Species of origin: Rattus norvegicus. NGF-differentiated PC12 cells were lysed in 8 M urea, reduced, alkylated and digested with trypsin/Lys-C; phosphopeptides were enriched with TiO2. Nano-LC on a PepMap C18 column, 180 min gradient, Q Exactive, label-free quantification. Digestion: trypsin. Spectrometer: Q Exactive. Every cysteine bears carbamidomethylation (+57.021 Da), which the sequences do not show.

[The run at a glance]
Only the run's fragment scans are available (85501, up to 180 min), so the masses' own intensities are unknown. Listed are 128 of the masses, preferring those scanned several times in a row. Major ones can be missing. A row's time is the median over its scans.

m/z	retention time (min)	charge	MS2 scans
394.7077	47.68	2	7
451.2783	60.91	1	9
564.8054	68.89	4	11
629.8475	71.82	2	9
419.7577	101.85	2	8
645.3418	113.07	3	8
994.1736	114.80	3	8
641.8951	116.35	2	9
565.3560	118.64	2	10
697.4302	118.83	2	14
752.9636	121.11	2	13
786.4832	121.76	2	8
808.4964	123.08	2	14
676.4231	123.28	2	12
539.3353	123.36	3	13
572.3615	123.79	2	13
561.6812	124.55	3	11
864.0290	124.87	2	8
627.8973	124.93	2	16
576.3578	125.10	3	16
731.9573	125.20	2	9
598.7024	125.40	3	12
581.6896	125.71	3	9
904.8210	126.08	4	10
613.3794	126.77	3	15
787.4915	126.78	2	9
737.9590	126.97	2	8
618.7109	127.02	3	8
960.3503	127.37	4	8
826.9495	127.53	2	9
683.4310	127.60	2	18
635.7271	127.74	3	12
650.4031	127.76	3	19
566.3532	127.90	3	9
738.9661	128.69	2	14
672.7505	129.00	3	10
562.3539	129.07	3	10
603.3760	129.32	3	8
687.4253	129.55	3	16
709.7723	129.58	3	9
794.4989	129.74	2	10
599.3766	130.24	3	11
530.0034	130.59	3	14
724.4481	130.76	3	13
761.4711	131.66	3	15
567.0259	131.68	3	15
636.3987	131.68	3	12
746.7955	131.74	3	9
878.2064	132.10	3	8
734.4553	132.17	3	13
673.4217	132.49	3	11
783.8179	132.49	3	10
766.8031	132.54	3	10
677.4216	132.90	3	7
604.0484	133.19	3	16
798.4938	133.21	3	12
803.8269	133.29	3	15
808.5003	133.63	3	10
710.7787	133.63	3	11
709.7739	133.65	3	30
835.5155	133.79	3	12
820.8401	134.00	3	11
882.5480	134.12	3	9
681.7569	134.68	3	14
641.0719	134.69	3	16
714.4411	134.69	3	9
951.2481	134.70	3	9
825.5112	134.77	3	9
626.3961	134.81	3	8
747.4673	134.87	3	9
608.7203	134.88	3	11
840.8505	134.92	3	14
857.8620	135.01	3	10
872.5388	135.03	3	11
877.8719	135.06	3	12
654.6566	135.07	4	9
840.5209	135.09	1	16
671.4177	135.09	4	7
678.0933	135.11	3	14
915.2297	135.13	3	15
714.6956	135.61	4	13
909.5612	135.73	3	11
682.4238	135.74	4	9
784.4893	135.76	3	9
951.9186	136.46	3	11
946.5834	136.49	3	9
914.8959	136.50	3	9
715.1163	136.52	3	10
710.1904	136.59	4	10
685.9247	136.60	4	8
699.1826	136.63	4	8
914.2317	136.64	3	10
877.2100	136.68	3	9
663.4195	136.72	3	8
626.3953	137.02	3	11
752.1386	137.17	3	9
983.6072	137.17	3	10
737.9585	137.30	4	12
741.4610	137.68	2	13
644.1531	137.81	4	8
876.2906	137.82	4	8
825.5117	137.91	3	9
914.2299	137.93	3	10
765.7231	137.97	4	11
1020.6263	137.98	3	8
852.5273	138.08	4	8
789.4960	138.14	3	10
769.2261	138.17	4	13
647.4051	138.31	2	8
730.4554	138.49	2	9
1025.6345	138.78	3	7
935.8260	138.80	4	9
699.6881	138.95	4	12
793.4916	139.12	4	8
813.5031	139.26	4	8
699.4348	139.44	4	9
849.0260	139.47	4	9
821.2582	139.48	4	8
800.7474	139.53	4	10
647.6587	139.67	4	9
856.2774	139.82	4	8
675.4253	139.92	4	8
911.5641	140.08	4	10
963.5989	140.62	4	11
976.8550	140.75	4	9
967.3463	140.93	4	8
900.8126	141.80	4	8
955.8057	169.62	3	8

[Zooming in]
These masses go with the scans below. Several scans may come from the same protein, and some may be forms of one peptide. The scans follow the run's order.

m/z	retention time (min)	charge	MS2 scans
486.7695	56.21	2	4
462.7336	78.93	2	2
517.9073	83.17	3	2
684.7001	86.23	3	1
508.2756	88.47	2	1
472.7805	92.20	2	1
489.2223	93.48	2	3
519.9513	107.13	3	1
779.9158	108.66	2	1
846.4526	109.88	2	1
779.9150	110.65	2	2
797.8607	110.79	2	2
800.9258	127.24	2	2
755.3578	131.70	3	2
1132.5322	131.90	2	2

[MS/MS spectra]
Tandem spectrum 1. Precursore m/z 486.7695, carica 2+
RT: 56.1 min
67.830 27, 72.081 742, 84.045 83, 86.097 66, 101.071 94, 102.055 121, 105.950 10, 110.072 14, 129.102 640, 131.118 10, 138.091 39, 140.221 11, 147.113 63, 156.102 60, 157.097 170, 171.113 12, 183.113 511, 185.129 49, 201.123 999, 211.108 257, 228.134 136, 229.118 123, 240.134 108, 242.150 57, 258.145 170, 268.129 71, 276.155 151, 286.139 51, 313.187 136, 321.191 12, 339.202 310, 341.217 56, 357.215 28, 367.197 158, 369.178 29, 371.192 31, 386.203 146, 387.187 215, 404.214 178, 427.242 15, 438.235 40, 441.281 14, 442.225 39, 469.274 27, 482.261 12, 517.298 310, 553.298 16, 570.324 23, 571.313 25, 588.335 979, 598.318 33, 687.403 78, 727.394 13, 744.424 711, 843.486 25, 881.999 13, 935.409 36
Peak identities: y1+ +K at 147.113, y2+ +E at 276.155, y3+ +Q at 404.214, y4+ +L at 517.298, y5+ +A at 588.335, y6+ +V at 687.403, y7+ +G at 744.424, y8+ +V at 843.486, b2+ +EV at 229.118, b3+ +G at 286.139, y1-H2O+ at 129.102, y3-H2O+ at 386.203, y3-NH3+ at 387.187, y5-H2O+ at 570.324, y5-NH3+ at 571.313, y7-NH3+ at 727.394, b2-H2O+ at 211.108, b3-H2O+ at 268.129, b4-H2O+ at 367.197, b5-H2O+ at 438.235, a1+ at 102.055, a2+ at 201.123, a3+ at 258.145, int VG at 157.097, int VA at 171.113, int AL at 185.129, int GVA at 228.134, int LQ at 242.150, int ALQ at 313.187, int GVAL at 341.217, int LQE at 371.192, imm V at 72.081, imm E-H2O at 84.045, imm L/I at 86.097, imm Q at 101.071
Sequence: EVGVALQEK [firm, 99%]

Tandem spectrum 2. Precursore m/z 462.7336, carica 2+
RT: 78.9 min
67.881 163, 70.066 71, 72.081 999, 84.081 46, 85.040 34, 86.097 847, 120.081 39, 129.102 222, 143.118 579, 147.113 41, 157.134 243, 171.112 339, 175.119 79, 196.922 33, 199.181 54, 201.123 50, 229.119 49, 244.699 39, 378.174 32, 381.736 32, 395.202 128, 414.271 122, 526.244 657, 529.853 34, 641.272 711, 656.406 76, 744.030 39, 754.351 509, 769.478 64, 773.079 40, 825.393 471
Peak identities: y1+ +R at 175.119, y3+ +GY at 395.202, y4+ +M at 526.244, y5+ +D at 641.272, y6+ +I at 754.351, y7+ +A at 825.393, b2+ +VA at 171.112, y3-NH3+ at 378.174, a2+ at 143.118, int ID-CO at 201.123, int ID at 229.119, imm V at 72.081, imm L/I at 86.097
Sequence: VAIDMGYR [firm, 99%]

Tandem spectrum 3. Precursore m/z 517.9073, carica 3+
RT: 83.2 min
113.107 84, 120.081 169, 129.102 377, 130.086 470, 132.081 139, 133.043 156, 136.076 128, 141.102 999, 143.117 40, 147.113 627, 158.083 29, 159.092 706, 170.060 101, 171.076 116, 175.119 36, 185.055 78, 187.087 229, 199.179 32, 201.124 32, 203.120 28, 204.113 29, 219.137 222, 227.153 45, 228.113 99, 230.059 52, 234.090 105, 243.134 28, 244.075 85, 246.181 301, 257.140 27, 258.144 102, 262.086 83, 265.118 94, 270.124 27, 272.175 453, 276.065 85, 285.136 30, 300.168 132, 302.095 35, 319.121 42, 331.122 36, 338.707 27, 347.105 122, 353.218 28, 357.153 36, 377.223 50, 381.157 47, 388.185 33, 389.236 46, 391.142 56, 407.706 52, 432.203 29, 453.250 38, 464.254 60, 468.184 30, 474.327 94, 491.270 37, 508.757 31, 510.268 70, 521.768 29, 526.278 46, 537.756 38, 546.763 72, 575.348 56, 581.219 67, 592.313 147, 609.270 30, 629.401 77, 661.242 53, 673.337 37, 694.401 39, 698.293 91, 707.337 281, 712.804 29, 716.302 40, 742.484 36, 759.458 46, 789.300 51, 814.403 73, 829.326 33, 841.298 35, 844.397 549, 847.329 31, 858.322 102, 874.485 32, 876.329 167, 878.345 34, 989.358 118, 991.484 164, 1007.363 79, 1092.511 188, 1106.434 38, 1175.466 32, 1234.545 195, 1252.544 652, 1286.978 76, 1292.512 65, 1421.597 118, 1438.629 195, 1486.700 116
Peak identities: y1+ +K at 147.113, y2+ +V at 246.181, y3+ +M at 377.223, y4+ +S at 464.254, y5+ +Q at 592.313, y6+ +D at 707.337, y7+ +H at 844.397, y8+ +F at 991.484, y9+ +T at 1092.511, y9++ at 546.763, y10+ +C at 1252.544, y11+ +W at 1438.629, b2+ +LW at 300.168, y1-H2O+ at 129.102, y1-NH3+ at 130.086, y9-H2O++ at 537.756, y10-H2O+ at 1234.545, y11-NH3+ at 1421.597, a2+ at 272.175, a3+ at 432.203, int CT-CO at 234.090, int CT-H2O at 244.075, int FH-CO at 257.140, int CT at 262.086, int FH at 285.136, int HDQS at 468.184, imm F at 120.081, imm C(cam) at 133.043, imm W at 159.092
Sequence: LWCTFHDQSMVK [firm, 99%]

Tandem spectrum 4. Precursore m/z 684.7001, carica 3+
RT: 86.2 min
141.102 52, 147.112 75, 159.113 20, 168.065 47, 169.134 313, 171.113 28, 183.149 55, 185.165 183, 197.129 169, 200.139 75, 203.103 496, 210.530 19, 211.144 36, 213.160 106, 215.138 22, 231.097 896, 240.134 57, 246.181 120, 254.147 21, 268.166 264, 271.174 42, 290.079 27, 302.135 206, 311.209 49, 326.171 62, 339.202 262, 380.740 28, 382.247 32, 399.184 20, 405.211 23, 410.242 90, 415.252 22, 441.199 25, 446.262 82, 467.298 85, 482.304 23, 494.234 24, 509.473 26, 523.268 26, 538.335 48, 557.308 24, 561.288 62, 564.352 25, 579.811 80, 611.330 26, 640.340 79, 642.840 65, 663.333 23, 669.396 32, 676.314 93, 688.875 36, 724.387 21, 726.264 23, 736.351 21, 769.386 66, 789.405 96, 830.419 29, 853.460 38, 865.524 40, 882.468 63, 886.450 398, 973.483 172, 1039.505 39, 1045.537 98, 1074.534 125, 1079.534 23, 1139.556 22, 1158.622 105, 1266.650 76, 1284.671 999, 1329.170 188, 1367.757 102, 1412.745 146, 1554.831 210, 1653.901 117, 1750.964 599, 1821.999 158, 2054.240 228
Peak identities: y1+ +K at 147.112, y2+ +V at 246.181, y4+ +AE at 446.262, y5+ +D at 561.288, y6+ +D at 676.314, y7+ +L at 789.405, y8+ +P at 886.450, y9+ +S at 973.483, y10+ +T at 1074.534, y12+ +PL at 1284.671, y12++ at 642.840, y13+ +K at 1412.745, y15+ +AA at 1554.831, y16+ +V at 1653.901, y17+ +P at 1750.964, y18+ +A at 1821.999, b2+ +TE at 231.097, b3+ +A at 302.135, b4+ +P at 399.184, b7+ +VAA at 640.340, y12-H2O+ at 1266.650, b17-H2O++ at 830.419, a2+ at 203.103, int PV-CO at 169.134, int VA at 171.113, int PL-CO at 183.149, int PV at 197.129, int AK at 200.139, int PL at 211.144, int LT at 215.138, int APV at 268.166, int AAK at 271.174, int PLD at 326.171, int APVA at 339.202, int PLDD at 441.199, int PVAAK at 467.298, int PVAAKP at 564.352
Sequence: TEAPVAAKPLTSPLDDAEVK [firm, 99%]

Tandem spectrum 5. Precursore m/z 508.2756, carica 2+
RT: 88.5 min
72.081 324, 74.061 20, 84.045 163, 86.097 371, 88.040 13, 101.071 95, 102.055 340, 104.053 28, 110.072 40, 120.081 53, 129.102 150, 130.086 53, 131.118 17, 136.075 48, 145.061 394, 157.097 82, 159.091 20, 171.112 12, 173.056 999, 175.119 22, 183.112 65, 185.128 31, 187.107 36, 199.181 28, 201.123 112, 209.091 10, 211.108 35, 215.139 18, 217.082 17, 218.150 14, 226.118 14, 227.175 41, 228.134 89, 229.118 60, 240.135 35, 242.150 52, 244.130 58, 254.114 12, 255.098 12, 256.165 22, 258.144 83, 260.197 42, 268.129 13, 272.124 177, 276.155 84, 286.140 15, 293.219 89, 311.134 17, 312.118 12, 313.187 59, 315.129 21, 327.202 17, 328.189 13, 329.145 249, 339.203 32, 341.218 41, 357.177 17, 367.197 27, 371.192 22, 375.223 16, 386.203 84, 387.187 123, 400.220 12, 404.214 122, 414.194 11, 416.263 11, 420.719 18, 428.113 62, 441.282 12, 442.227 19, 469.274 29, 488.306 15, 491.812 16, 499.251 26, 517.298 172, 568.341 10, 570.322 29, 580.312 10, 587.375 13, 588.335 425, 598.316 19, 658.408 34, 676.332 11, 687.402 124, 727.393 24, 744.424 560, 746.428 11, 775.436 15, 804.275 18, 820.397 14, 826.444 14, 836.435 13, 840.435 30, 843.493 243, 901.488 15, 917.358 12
Against scan 1, the neutral mass is about 43.01 Da heavier. Recurring here: that scan's y2+, y3+, y4+, y5+, y6+, y7+ and y8+. Shifted by that mass: that scan's b2+ to 272.124, b3+ to 329.145.
Peak identities: y2+ +EK at 276.155, y3+ +Q at 404.214, y4+ +L at 517.298, y5+ +A at 588.335, y6+ +V at 687.402, y7+ +G at 744.424, y8+ +V at 843.493, b1+ +(carb)-E at 173.056, b2+ +V at 272.124, b3+ +G at 329.145, b5+ +VA at 499.251, y1-H2O+ at 129.102, y1-NH3+ at 130.086, y2-H2O+ at 258.144, y3-H2O+ at 386.203, y3-NH3+ at 387.187, y5-H2O+ at 570.322, y7-NH3+ at 727.393, b2-H2O+ at 254.114, b3-H2O+ at 311.134, a1+ at 145.061, a2+ at 244.130, int VG at 157.097, int VA at 171.112, int AL at 185.128, int GVA at 228.134, int LQ at 242.150, int VGV at 256.165, int ALQ at 313.187, int VGVA at 327.202, int GVAL at 341.218, int LQE at 371.192, int ALQE at 442.227, imm V at 72.081, imm E-H2O at 84.045, imm L/I at 86.097, imm Q at 101.071, imm E at 102.055
Sequence: (carb)-EVGVALQEK [good, 90%]

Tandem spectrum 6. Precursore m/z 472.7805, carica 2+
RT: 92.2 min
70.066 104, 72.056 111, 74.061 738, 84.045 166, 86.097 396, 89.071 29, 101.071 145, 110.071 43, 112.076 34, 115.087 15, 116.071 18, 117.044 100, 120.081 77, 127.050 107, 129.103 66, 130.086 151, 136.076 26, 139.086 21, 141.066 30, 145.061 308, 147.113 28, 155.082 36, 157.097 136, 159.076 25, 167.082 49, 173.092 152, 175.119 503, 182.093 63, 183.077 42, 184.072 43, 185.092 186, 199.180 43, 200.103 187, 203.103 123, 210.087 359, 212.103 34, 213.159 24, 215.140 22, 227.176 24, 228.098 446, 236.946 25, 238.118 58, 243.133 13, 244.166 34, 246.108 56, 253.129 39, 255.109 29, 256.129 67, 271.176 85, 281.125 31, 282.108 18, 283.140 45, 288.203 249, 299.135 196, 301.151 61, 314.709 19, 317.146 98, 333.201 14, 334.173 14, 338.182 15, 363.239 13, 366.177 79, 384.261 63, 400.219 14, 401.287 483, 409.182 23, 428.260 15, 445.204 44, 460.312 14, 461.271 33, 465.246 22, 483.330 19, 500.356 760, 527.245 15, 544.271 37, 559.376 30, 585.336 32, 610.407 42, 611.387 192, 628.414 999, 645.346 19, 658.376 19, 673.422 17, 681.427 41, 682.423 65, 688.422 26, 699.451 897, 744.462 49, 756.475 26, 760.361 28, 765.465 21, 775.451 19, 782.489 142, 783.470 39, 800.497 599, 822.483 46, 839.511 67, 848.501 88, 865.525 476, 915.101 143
Peak identities: y1+ +R at 175.119, y2+ +I at 288.203, y3+ +L at 401.287, y4+ +V at 500.356, y5+ +Q at 628.414, y5++ at 314.709, y6+ +A at 699.451, y7+ +T at 800.497, b1+ +(carb)-T at 145.061, b2+ +T at 246.108, b3+ +A at 317.146, b4+ +Q at 445.204, b5+ +V at 544.271, y2-NH3+ at 271.176, y3-NH3+ at 384.261, y4-NH3+ at 483.330, y5-NH3+ at 611.387, y6-NH3+ at 682.423, y7-H2O+ at 782.489, y7-NH3+ at 783.470, b2-H2O+ at 228.098, b3-H2O+ at 299.135, b5-NH3+ at 527.245, int TA-H2O at 155.082, int TA at 173.092, int LI-CO at 199.180, int AQ at 200.103, int VL at 213.159, int LI at 227.176, int TAQ-H2O at 283.140, int TAQ at 301.151, int TAQV at 400.219, imm T at 74.061, imm Q-NH3 at 84.045, imm L/I at 86.097, imm Q at 101.071
Sequence: (carb)-TTAQVLIR [good, 90%]

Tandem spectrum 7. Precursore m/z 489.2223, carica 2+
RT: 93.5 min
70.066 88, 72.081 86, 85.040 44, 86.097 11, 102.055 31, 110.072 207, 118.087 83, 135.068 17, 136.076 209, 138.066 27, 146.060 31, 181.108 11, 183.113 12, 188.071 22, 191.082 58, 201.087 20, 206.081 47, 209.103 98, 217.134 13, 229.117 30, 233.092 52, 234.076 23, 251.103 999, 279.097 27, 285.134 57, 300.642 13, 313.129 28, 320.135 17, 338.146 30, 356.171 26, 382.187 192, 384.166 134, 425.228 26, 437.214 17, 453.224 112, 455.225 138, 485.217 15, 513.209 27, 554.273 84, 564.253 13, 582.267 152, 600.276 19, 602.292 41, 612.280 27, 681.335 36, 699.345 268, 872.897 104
Peak identities: y1+ +V at 118.087, y4+ +HAE at 455.225, y5+ +F at 602.292, y6+ +P at 699.345, b2+ +DY at 279.097, y2-H2O+ at 229.117, y4-H2O+ at 437.214, y6-H2O+ at 681.335, a2+ at 251.103, int HA-CO at 181.108, int AE at 201.087, int HA at 209.103, int FH at 285.134, int HAE-H2O at 320.135, int HAE at 338.146, int FHA at 356.171, int PFH at 382.187, int PFHA at 453.224, int FHAE at 485.217, int PFHAE at 582.267, imm P at 70.066, imm V at 72.081, imm E at 102.055, imm H at 110.072, imm Y at 136.076
Sequence: DYPFHAEV [firm, 98%]

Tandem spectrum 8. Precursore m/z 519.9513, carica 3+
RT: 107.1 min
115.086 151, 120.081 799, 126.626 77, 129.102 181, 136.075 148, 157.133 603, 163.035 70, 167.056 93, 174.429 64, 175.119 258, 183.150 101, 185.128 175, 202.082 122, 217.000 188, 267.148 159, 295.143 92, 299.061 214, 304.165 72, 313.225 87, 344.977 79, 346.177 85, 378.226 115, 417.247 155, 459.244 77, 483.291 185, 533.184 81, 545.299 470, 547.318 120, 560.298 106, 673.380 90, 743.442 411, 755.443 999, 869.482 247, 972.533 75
Peak identities: y1+ +R at 175.119, y2+ +E at 304.165, y3+ +I at 417.247, y4+ +Q at 545.299, y6+ +PL at 755.443, y6++ at 378.226, y7+ +N at 869.482, b2+ +AI at 185.128, a2+ at 157.133, int SN at 202.082, imm F at 120.081
Sequence: AIGVSNFNPLQIER [firm, 99%]

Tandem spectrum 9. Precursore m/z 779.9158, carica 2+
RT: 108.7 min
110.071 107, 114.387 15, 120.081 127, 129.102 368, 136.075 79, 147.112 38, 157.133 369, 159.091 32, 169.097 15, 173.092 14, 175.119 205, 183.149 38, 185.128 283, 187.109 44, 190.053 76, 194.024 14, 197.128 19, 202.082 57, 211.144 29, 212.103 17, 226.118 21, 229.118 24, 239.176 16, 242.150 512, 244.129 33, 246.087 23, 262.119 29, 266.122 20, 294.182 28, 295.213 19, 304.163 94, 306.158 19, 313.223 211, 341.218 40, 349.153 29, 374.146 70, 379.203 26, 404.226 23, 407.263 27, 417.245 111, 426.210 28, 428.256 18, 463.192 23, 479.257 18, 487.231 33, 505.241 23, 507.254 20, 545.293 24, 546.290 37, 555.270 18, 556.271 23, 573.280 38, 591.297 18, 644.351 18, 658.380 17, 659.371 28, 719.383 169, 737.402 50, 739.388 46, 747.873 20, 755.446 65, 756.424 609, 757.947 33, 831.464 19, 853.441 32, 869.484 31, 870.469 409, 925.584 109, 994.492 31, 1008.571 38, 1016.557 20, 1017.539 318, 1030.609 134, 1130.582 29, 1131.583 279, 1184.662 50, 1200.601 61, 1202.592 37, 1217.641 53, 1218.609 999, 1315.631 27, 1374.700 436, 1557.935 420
Compared with scan 8, this peptide measures about 0.98 Da heavier. The peaks in common include that scan's b2+, y1+, y2+ and y3+. Shifted by that mass: that scan's y4+ to 546.290, y6+ to 756.424, y7+ to 870.469.
Peak identities: y1+ +R at 175.119, y2+ +E at 304.163, y3+ +I at 417.245, y4+ +Q(deam) at 546.290, y5+ +L at 659.371, y6+ +P at 756.424, y7+ +N at 870.469, y8+ +F at 1017.539, y9+ +N at 1131.583, y10+ +S at 1218.609, y12+ +GV at 1374.700, b2+ +AI at 185.128, b3+ +G at 242.150, b4+ +V at 341.218, b5+ +S at 428.256, y6-NH3+ at 739.388, y7-NH3+ at 853.441, y10-H2O+ at 1200.601, a2+ at 157.133, a4+ at 313.223, int VS-H2O at 169.097, int PL-CO at 183.149, int VS at 187.109, int SN at 202.082, int PL at 211.144, int NP at 212.103, int GVS-H2O at 226.118, int GVS at 244.129, int NF at 262.119, int SNF at 349.153, int SNFN at 463.192, imm F at 120.081
Sequence: AIGVSNFNPLQ(deam)IER [firm, 99%]

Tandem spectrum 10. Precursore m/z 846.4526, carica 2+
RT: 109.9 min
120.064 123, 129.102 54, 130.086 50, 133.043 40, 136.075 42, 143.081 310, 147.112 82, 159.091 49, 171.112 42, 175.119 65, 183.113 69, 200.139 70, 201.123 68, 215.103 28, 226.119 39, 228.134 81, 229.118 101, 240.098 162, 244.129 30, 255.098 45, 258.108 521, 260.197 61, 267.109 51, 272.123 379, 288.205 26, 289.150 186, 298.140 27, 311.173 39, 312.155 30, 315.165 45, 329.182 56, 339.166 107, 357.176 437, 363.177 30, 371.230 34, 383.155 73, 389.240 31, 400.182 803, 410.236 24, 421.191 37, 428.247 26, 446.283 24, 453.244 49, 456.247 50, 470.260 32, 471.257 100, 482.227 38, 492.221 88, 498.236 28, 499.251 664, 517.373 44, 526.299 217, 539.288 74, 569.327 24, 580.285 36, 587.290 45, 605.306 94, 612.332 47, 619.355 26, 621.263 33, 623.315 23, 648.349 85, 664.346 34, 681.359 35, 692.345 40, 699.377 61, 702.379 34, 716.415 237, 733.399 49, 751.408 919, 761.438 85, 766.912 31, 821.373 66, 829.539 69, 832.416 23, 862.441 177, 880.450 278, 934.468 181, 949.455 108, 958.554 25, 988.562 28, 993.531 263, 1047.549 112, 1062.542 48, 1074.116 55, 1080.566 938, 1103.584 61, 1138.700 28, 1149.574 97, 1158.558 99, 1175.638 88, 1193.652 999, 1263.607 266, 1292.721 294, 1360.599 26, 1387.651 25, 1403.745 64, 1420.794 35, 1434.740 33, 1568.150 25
Peak identities: y1+ +K at 147.112, y2+ +L at 260.197, y3+ +E at 389.240, y4+ +H at 526.299, y6+ +PQ at 751.408, y7+ +E at 880.450, y8+ +L at 993.531, y9+ +S at 1080.566, y10+ +L at 1193.652, y11+ +V at 1292.721, y12+ +Q at 1420.794, b1+ +(carb)-V at 143.081, b2+ +E at 272.123, b3+ +Q at 400.182, b4+ +V at 499.251, b5+ +L at 612.332, y1-H2O+ at 129.102, y1-NH3+ at 130.086, y3-H2O+ at 371.230, y6-H2O+ at 733.399, y7-H2O+ at 862.441, y9-H2O+ at 1062.542, y10-H2O+ at 1175.638, y12-NH3+ at 1403.745, y12-NH3++ at 702.379, b3-NH3+ at 383.155, b4-NH3+ at 482.227, b6-H2O+ at 681.359, b10-NH3+ at 1149.574, a2+ at 244.129, a4+ at 471.257, int LS-H2O at 183.113, int QV-CO at 200.139, int LS at 201.123, int PQ at 226.119, int QV at 228.134, int EQ-H2O at 240.098, int EQ at 258.108, int HE at 267.109, int EQV-H2O at 339.166, int EQV at 357.176, int PQH at 363.177, int QVLS at 428.247, int EQVL at 470.260, int EPQH at 492.221, int PQHEL at 605.306
Sequence: (carb)-VEQVLSLEPQHELK [good, 85%]; or something else [speculative, 15%]

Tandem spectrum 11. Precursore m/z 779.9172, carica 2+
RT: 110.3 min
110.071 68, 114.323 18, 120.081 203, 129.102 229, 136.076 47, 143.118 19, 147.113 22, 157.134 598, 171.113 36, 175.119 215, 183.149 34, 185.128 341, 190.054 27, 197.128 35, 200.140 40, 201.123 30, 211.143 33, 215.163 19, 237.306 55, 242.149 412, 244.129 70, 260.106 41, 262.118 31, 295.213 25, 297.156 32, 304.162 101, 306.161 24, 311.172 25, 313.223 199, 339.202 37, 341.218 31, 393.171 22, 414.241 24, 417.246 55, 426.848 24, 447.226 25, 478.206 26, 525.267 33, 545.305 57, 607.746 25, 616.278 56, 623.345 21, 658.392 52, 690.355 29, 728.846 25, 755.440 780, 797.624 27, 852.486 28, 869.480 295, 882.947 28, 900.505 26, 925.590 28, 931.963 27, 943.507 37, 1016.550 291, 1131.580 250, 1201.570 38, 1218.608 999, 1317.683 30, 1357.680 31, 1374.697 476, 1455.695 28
The same precursor as scan 9, but 2 min later. A modification may sit on another residue here, which would move the fragments between the two sites. The peaks in common include that scan's b3+, b4+, y1+, y2+, y3+, y9+, y10+ and y12+.
Peak identities: y1+ +R at 175.119, y2+ +E at 304.162, y3+ +I at 417.246, y4+ +Q at 545.305, y5+ +L at 658.392, y6+ +P at 755.440, y7+ +N at 869.480, y8+ +F at 1016.550, y9+ +N(deam) at 1131.580, y10+ +S at 1218.608, y11+ +V at 1317.683, y12+ +G at 1374.697, b2+ +AI at 185.128, b3+ +G at 242.149, b4+ +V at 341.218, b7+ +SN(deam)F at 690.355, y10-NH3+ at 1201.570, y12-NH3+ at 1357.680, b6-H2O+ at 525.267, a2+ at 157.134, a4+ at 313.223, int IG-CO at 143.118, int IG at 171.113, int PL-CO at 183.149, int PL at 211.143, int GVS at 244.129, int FN at 262.118, int PLQ at 339.202, imm F at 120.081
Sequence: AIGVSN(deam)FNPLQIER [firm, 99%]

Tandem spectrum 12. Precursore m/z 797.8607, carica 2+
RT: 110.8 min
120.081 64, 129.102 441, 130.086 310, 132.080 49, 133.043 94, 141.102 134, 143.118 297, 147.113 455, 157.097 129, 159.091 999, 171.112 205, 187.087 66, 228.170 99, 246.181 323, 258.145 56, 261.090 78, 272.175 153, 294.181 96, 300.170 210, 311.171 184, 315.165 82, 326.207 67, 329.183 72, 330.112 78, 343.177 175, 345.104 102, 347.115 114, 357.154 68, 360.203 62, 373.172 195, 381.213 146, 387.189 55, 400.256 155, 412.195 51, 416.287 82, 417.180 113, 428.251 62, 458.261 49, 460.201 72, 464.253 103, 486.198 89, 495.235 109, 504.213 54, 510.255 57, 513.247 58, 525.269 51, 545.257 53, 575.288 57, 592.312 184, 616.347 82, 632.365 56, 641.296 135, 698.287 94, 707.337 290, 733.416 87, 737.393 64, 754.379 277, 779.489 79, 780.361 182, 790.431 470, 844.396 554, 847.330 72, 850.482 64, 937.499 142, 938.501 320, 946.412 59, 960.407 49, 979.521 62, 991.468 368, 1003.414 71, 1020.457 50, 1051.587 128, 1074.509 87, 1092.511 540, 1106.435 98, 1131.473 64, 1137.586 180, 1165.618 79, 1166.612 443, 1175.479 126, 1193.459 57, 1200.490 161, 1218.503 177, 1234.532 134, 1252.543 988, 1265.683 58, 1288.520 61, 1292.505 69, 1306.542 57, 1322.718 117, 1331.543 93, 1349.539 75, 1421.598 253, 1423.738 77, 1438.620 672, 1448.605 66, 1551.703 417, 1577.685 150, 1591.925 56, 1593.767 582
Against scan 3, this peptide measures about 43.01 Da heavier. Shared peaks include scan 3's y4+, y5+, y6+, y7+, y8+, y9+, y10+ and y11+. Shifted by that mass: scan 3's b2+ to 343.177.
Peak identities: y1+ +K at 147.113, y2+ +V at 246.181, y4+ +SM at 464.253, y5+ +Q at 592.312, y6+ +D at 707.337, y7+ +H at 844.396, y8+ +F at 991.468, y9+ +T at 1092.511, y10+ +C at 1252.543, y11+ +W at 1438.620, b1+ +(carb)-L at 157.097, b2+ +W at 343.177, b7+ at 1003.414, b8+ +Q at 1131.473, b9+ +S at 1218.503, b10+ +M at 1349.539, b11+ +V at 1448.605, y1-NH3+ at 130.086, y2-H2O+ at 228.170, y5-NH3+ at 575.288, y9-H2O+ at 1074.509, y10-H2O+ at 1234.532, y11-NH3+ at 1421.598, b9-H2O+ at 1200.490, b10-H2O+ at 1331.543, a1+ at 129.102, int WC at 347.115, imm F at 120.081, imm C(cam) at 133.043, imm W at 159.091
Sequence: (carb)-LWCTFHDQSMVK [good, 85%]; or something else [speculative, 15%]

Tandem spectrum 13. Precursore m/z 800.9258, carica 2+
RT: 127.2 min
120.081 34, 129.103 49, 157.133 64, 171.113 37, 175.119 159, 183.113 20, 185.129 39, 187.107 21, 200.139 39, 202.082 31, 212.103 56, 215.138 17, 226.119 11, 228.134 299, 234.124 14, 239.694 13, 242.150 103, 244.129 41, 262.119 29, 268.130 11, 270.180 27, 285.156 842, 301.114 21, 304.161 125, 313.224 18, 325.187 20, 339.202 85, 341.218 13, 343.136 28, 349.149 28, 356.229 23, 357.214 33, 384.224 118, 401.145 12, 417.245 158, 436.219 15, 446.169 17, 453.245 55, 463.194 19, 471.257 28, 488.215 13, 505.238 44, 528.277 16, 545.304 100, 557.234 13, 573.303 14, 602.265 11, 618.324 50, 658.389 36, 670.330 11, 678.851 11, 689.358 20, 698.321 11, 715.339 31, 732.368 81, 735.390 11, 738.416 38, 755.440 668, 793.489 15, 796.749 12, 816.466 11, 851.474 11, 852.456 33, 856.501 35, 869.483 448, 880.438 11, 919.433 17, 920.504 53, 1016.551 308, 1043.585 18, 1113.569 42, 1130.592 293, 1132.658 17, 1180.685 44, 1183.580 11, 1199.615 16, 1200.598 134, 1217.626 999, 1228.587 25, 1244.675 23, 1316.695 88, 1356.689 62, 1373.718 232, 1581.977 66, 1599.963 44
Compared with scan 8, this peptide measures about 43.00 Da heavier. Shared peaks include scan 8's y1+, y2+, y3+, y4+, y6+ and y7+. Shifted by that mass: that scan's b2+ to 228.134.
Peak identities: y1+ +R at 175.119, y2+ +E at 304.161, y3+ +I at 417.245, y4+ +Q at 545.304, y5+ +L at 658.389, y6+ +P at 755.440, y7+ +N at 869.483, y8+ +F at 1016.551, y9+ +N at 1130.592, y10+ +S at 1217.626, y11+ +V at 1316.695, y12+ +G at 1373.718, b2+ +(carb)-AI at 228.134, b3+ +G at 285.156, b4+ +V at 384.224, b5+ +S at 471.257, b7+ +NF at 732.368, y4-NH3+ at 528.277, y6-NH3+ at 738.416, y7-H2O+ at 851.474, y7-NH3+ at 852.456, y9-NH3+ at 1113.569, y10-H2O+ at 1199.615, y10-NH3+ at 1200.598, y12-NH3+ at 1356.689, y12-NH3++ at 678.851, y13-NH3++ at 735.390, b5-H2O+ at 453.245, b7-NH3+ at 715.339, a2+ at 200.139, a4+ at 356.229, int IG at 171.113, int VS at 187.107, int SN at 202.082, int NP at 212.103, int GVS-H2O at 226.119, int NF-CO at 234.124, int LQ at 242.150, int GVS at 244.129, int NF at 262.119, int IGV at 270.180, int NPL at 325.187, int PLQ at 339.202, int SNF at 349.149, int IGVS at 357.214, int SNFN at 463.194, imm F at 120.081
Sequence: (carb)-AIGVSNFNPLQIER [good, 85%]; or something else [speculative, 15%]

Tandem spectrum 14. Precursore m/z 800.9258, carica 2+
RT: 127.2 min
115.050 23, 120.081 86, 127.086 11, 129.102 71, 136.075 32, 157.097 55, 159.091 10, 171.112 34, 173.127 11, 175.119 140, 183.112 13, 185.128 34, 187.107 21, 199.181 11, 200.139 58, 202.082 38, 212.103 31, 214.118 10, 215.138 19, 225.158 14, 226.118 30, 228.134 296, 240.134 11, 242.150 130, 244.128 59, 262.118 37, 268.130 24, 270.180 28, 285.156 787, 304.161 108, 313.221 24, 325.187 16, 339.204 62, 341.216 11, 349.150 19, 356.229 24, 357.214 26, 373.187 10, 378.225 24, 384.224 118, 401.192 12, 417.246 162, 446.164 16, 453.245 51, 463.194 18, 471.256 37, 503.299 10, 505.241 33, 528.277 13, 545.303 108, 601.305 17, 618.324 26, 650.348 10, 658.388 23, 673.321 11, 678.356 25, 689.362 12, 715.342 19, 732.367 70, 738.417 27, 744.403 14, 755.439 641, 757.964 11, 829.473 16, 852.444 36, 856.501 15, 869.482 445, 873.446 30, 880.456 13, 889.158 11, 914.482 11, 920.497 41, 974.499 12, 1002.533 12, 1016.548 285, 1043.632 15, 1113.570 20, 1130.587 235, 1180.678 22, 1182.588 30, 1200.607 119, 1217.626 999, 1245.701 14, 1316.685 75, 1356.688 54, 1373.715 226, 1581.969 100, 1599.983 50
The same precursor as scan 13 and at about the same time. Recurring here: that scan's y5+, y6+, y7+, y8+, y9+, y10+, y11+ and y12+.
Peak identities: y1+ +R at 175.119, y2+ +E at 304.161, y3+ +I at 417.246, y4+ +Q at 545.303, y5+ +L at 658.388, y6+ +P at 755.439, y7+ +N at 869.482, y8+ +F at 1016.548, y9+ +N at 1130.587, y10+ +S at 1217.626, y11+ +V at 1316.685, y12+ +G at 1373.715, b1+ +(carb)-A at 115.050, b2+ +I at 228.134, b3+ +G at 285.156, b4+ +V at 384.224, b5+ +S at 471.256, b7+ +NF at 732.367, y4-NH3+ at 528.277, y6-NH3+ at 738.417, y9-NH3+ at 1113.570, y10-NH3+ at 1200.607, y12-NH3+ at 1356.688, y12-H2O++ at 678.356, b5-H2O+ at 453.245, b7-NH3+ at 715.342, a2+ at 200.139, a4+ at 356.229, int GV-CO at 129.102, int GV at 157.097, int IG at 171.112, int VS at 187.107, int SN at 202.082, int NP at 212.103, int GVS-H2O at 226.118, int LQ at 242.150, int GVS at 244.128, int NF at 262.118, int IGV at 270.180, int NPL at 325.187, int PLQ at 339.204, int SNF at 349.150, int IGVS at 357.214, int SNFN at 463.194, imm F at 120.081
Sequence: (carb)-AIGVSNFNPLQIER [good, 85%]; or something else [speculative, 15%]

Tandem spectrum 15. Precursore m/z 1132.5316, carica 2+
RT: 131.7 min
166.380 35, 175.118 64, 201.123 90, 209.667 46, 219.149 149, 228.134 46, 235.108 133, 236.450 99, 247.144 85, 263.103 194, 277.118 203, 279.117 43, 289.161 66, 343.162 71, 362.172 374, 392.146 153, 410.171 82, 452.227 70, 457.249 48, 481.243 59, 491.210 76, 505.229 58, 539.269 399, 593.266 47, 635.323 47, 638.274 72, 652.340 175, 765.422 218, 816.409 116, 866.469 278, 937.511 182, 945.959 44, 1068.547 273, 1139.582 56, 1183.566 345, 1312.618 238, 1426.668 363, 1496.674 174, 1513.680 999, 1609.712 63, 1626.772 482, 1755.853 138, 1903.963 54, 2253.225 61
Peak identities: y1+ +R at 175.118, y2+ +N at 289.161, y3+ +Y at 452.227, y5+ +LS at 652.340, y6+ +L at 765.422, y7+ +T at 866.469, y8+ +A at 937.511, y9+ +M at 1068.547, y10+ +D at 1183.566, y11+ +E at 1312.618, y12+ +N at 1426.668, y13+ +S at 1513.680, y14+ +L at 1626.772, b2+ +VF at 247.144, b3+ +D at 362.172, b5+ +FE at 638.274, y5-NH3+ at 635.323, y13-NH3+ at 1496.674, a2+ at 219.149, int LS at 201.123, int FD-CO at 235.108, int FD at 263.103, int FE at 277.118, int DFE at 392.146, int FDF at 410.171, int DFEL at 505.229
Sequence: VFDFELSNEDMATLLSYNR [firm, 99%]

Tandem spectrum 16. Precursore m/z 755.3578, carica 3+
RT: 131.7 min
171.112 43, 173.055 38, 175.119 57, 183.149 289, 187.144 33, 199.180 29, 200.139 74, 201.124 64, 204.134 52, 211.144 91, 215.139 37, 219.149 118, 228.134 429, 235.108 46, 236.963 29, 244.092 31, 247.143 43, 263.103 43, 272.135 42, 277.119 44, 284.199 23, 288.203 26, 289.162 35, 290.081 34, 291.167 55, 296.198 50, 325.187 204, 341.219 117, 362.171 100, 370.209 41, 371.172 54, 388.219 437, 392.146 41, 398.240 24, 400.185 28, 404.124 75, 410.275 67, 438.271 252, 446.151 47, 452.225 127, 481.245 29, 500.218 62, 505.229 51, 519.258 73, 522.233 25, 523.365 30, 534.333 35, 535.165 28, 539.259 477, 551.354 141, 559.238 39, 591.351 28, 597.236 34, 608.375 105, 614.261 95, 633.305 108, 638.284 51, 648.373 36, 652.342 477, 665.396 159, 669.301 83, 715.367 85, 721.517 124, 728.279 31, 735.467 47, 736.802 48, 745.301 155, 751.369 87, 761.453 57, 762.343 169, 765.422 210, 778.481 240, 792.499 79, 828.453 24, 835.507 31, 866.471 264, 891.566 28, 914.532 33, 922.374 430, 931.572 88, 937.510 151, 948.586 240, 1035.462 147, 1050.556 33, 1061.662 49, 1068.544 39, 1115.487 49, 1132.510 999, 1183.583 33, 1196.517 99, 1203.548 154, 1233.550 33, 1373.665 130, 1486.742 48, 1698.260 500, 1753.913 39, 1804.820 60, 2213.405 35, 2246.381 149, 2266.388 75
Same neutral mass as scan 15, in a different charge state and at about the same time. Shared peaks include that scan's y2+, y3+, y5+, y6+, y7+, y8+, y9+ and y10+.
Peak identities: y1+ +R at 175.119, y2+ +N at 289.162, y3+ +Y at 452.225, y4+ +S at 539.259, y5+ +L at 652.342, y6+ +L at 765.422, y7+ +T at 866.471, y8+ +A at 937.510, y9+ +M at 1068.544, y10+ +D at 1183.583, b2+ +VF at 247.143, b3+ +D at 362.171, b5+ +FE at 638.284, b6+ +L at 751.369, b10+ at 1196.517, y2-NH3+ at 272.135, y4-NH3+ at 522.233, y9-H2O+ at 1050.556, a2+ at 219.149, int DFE at 392.146, int SNED at 446.151, int DFEL at 505.229
Sequence: VFDFELSNEDMATLLSYNR [firm, 99%]
Looks chimeric with: LNLPINIIGLAPLCENMPSGK (3+), giving y2+ at 204.134, b2+ at 228.134, y3+ at 291.167, b3+ at 341.219, y4+ at 388.219, b4+ at 438.271, y5+ at 519.258, b5+ at 551.354, y6+ at 633.305, b6+ at 665.396, y7+ at 762.343, b7+ at 778.481, b8+ at 891.566, y8+ at 922.374, b9+ at 948.586, y9+ at 1035.462, y10+ at 1132.510, y11+ at 1203.548, y14+ at 1486.742

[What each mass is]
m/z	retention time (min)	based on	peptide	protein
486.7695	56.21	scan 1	EVGVALQEK	Akr1b1
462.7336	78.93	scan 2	VAIDMGYR	Akr1b1
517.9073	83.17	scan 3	LWCTFHDQSMVK	Akr1b1
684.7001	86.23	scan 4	TEAPVAAKPLTSPLDDAEVK	Vapb
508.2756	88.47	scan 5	(carb)-EVGVALQEK	Akr1b1
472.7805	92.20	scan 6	(carb)-TTAQVLIR	Akr1b1
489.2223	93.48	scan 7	DYPFHAEV	Akr1b1
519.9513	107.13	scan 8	AIGVSNFNPLQIER	Akr1b1
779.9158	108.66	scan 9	AIGVSNFNPLQ(deam)IER	Akr1b1
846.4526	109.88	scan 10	(carb)-VEQVLSLEPQHELK	Vapb
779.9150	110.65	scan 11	AIGVSN(deam)FNPLQIER	Akr1b1
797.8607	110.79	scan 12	(carb)-LWCTFHDQSMVK	Akr1b1
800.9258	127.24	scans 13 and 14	(carb)-AIGVSNFNPLQIER	Akr1b1
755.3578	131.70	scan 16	VFDFELSNEDMATLLSYNR	Akr1b1
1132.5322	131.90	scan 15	VFDFELSNEDMATLLSYNR	Akr1b1

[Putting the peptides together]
- Scans 1, 2, 3, 5, 6, 7, 8, 9, 11, 12, 13, 14, 15 and 16: 7 peptides of Aldo-keto reductase family 1 member B1 (Akr1b1, P07943). These scans cover residues 34-41, 54-62, 79-90, 156-169, 244-251, 276-294 and 309-316 of its 316 residues.
- Scans 4 and 10: 2 peptides of Vesicle-associated membrane protein-associated protein B (Vapb, Q9Z269). These scans cover residues 4-17 and 148-167 of its 243 residues.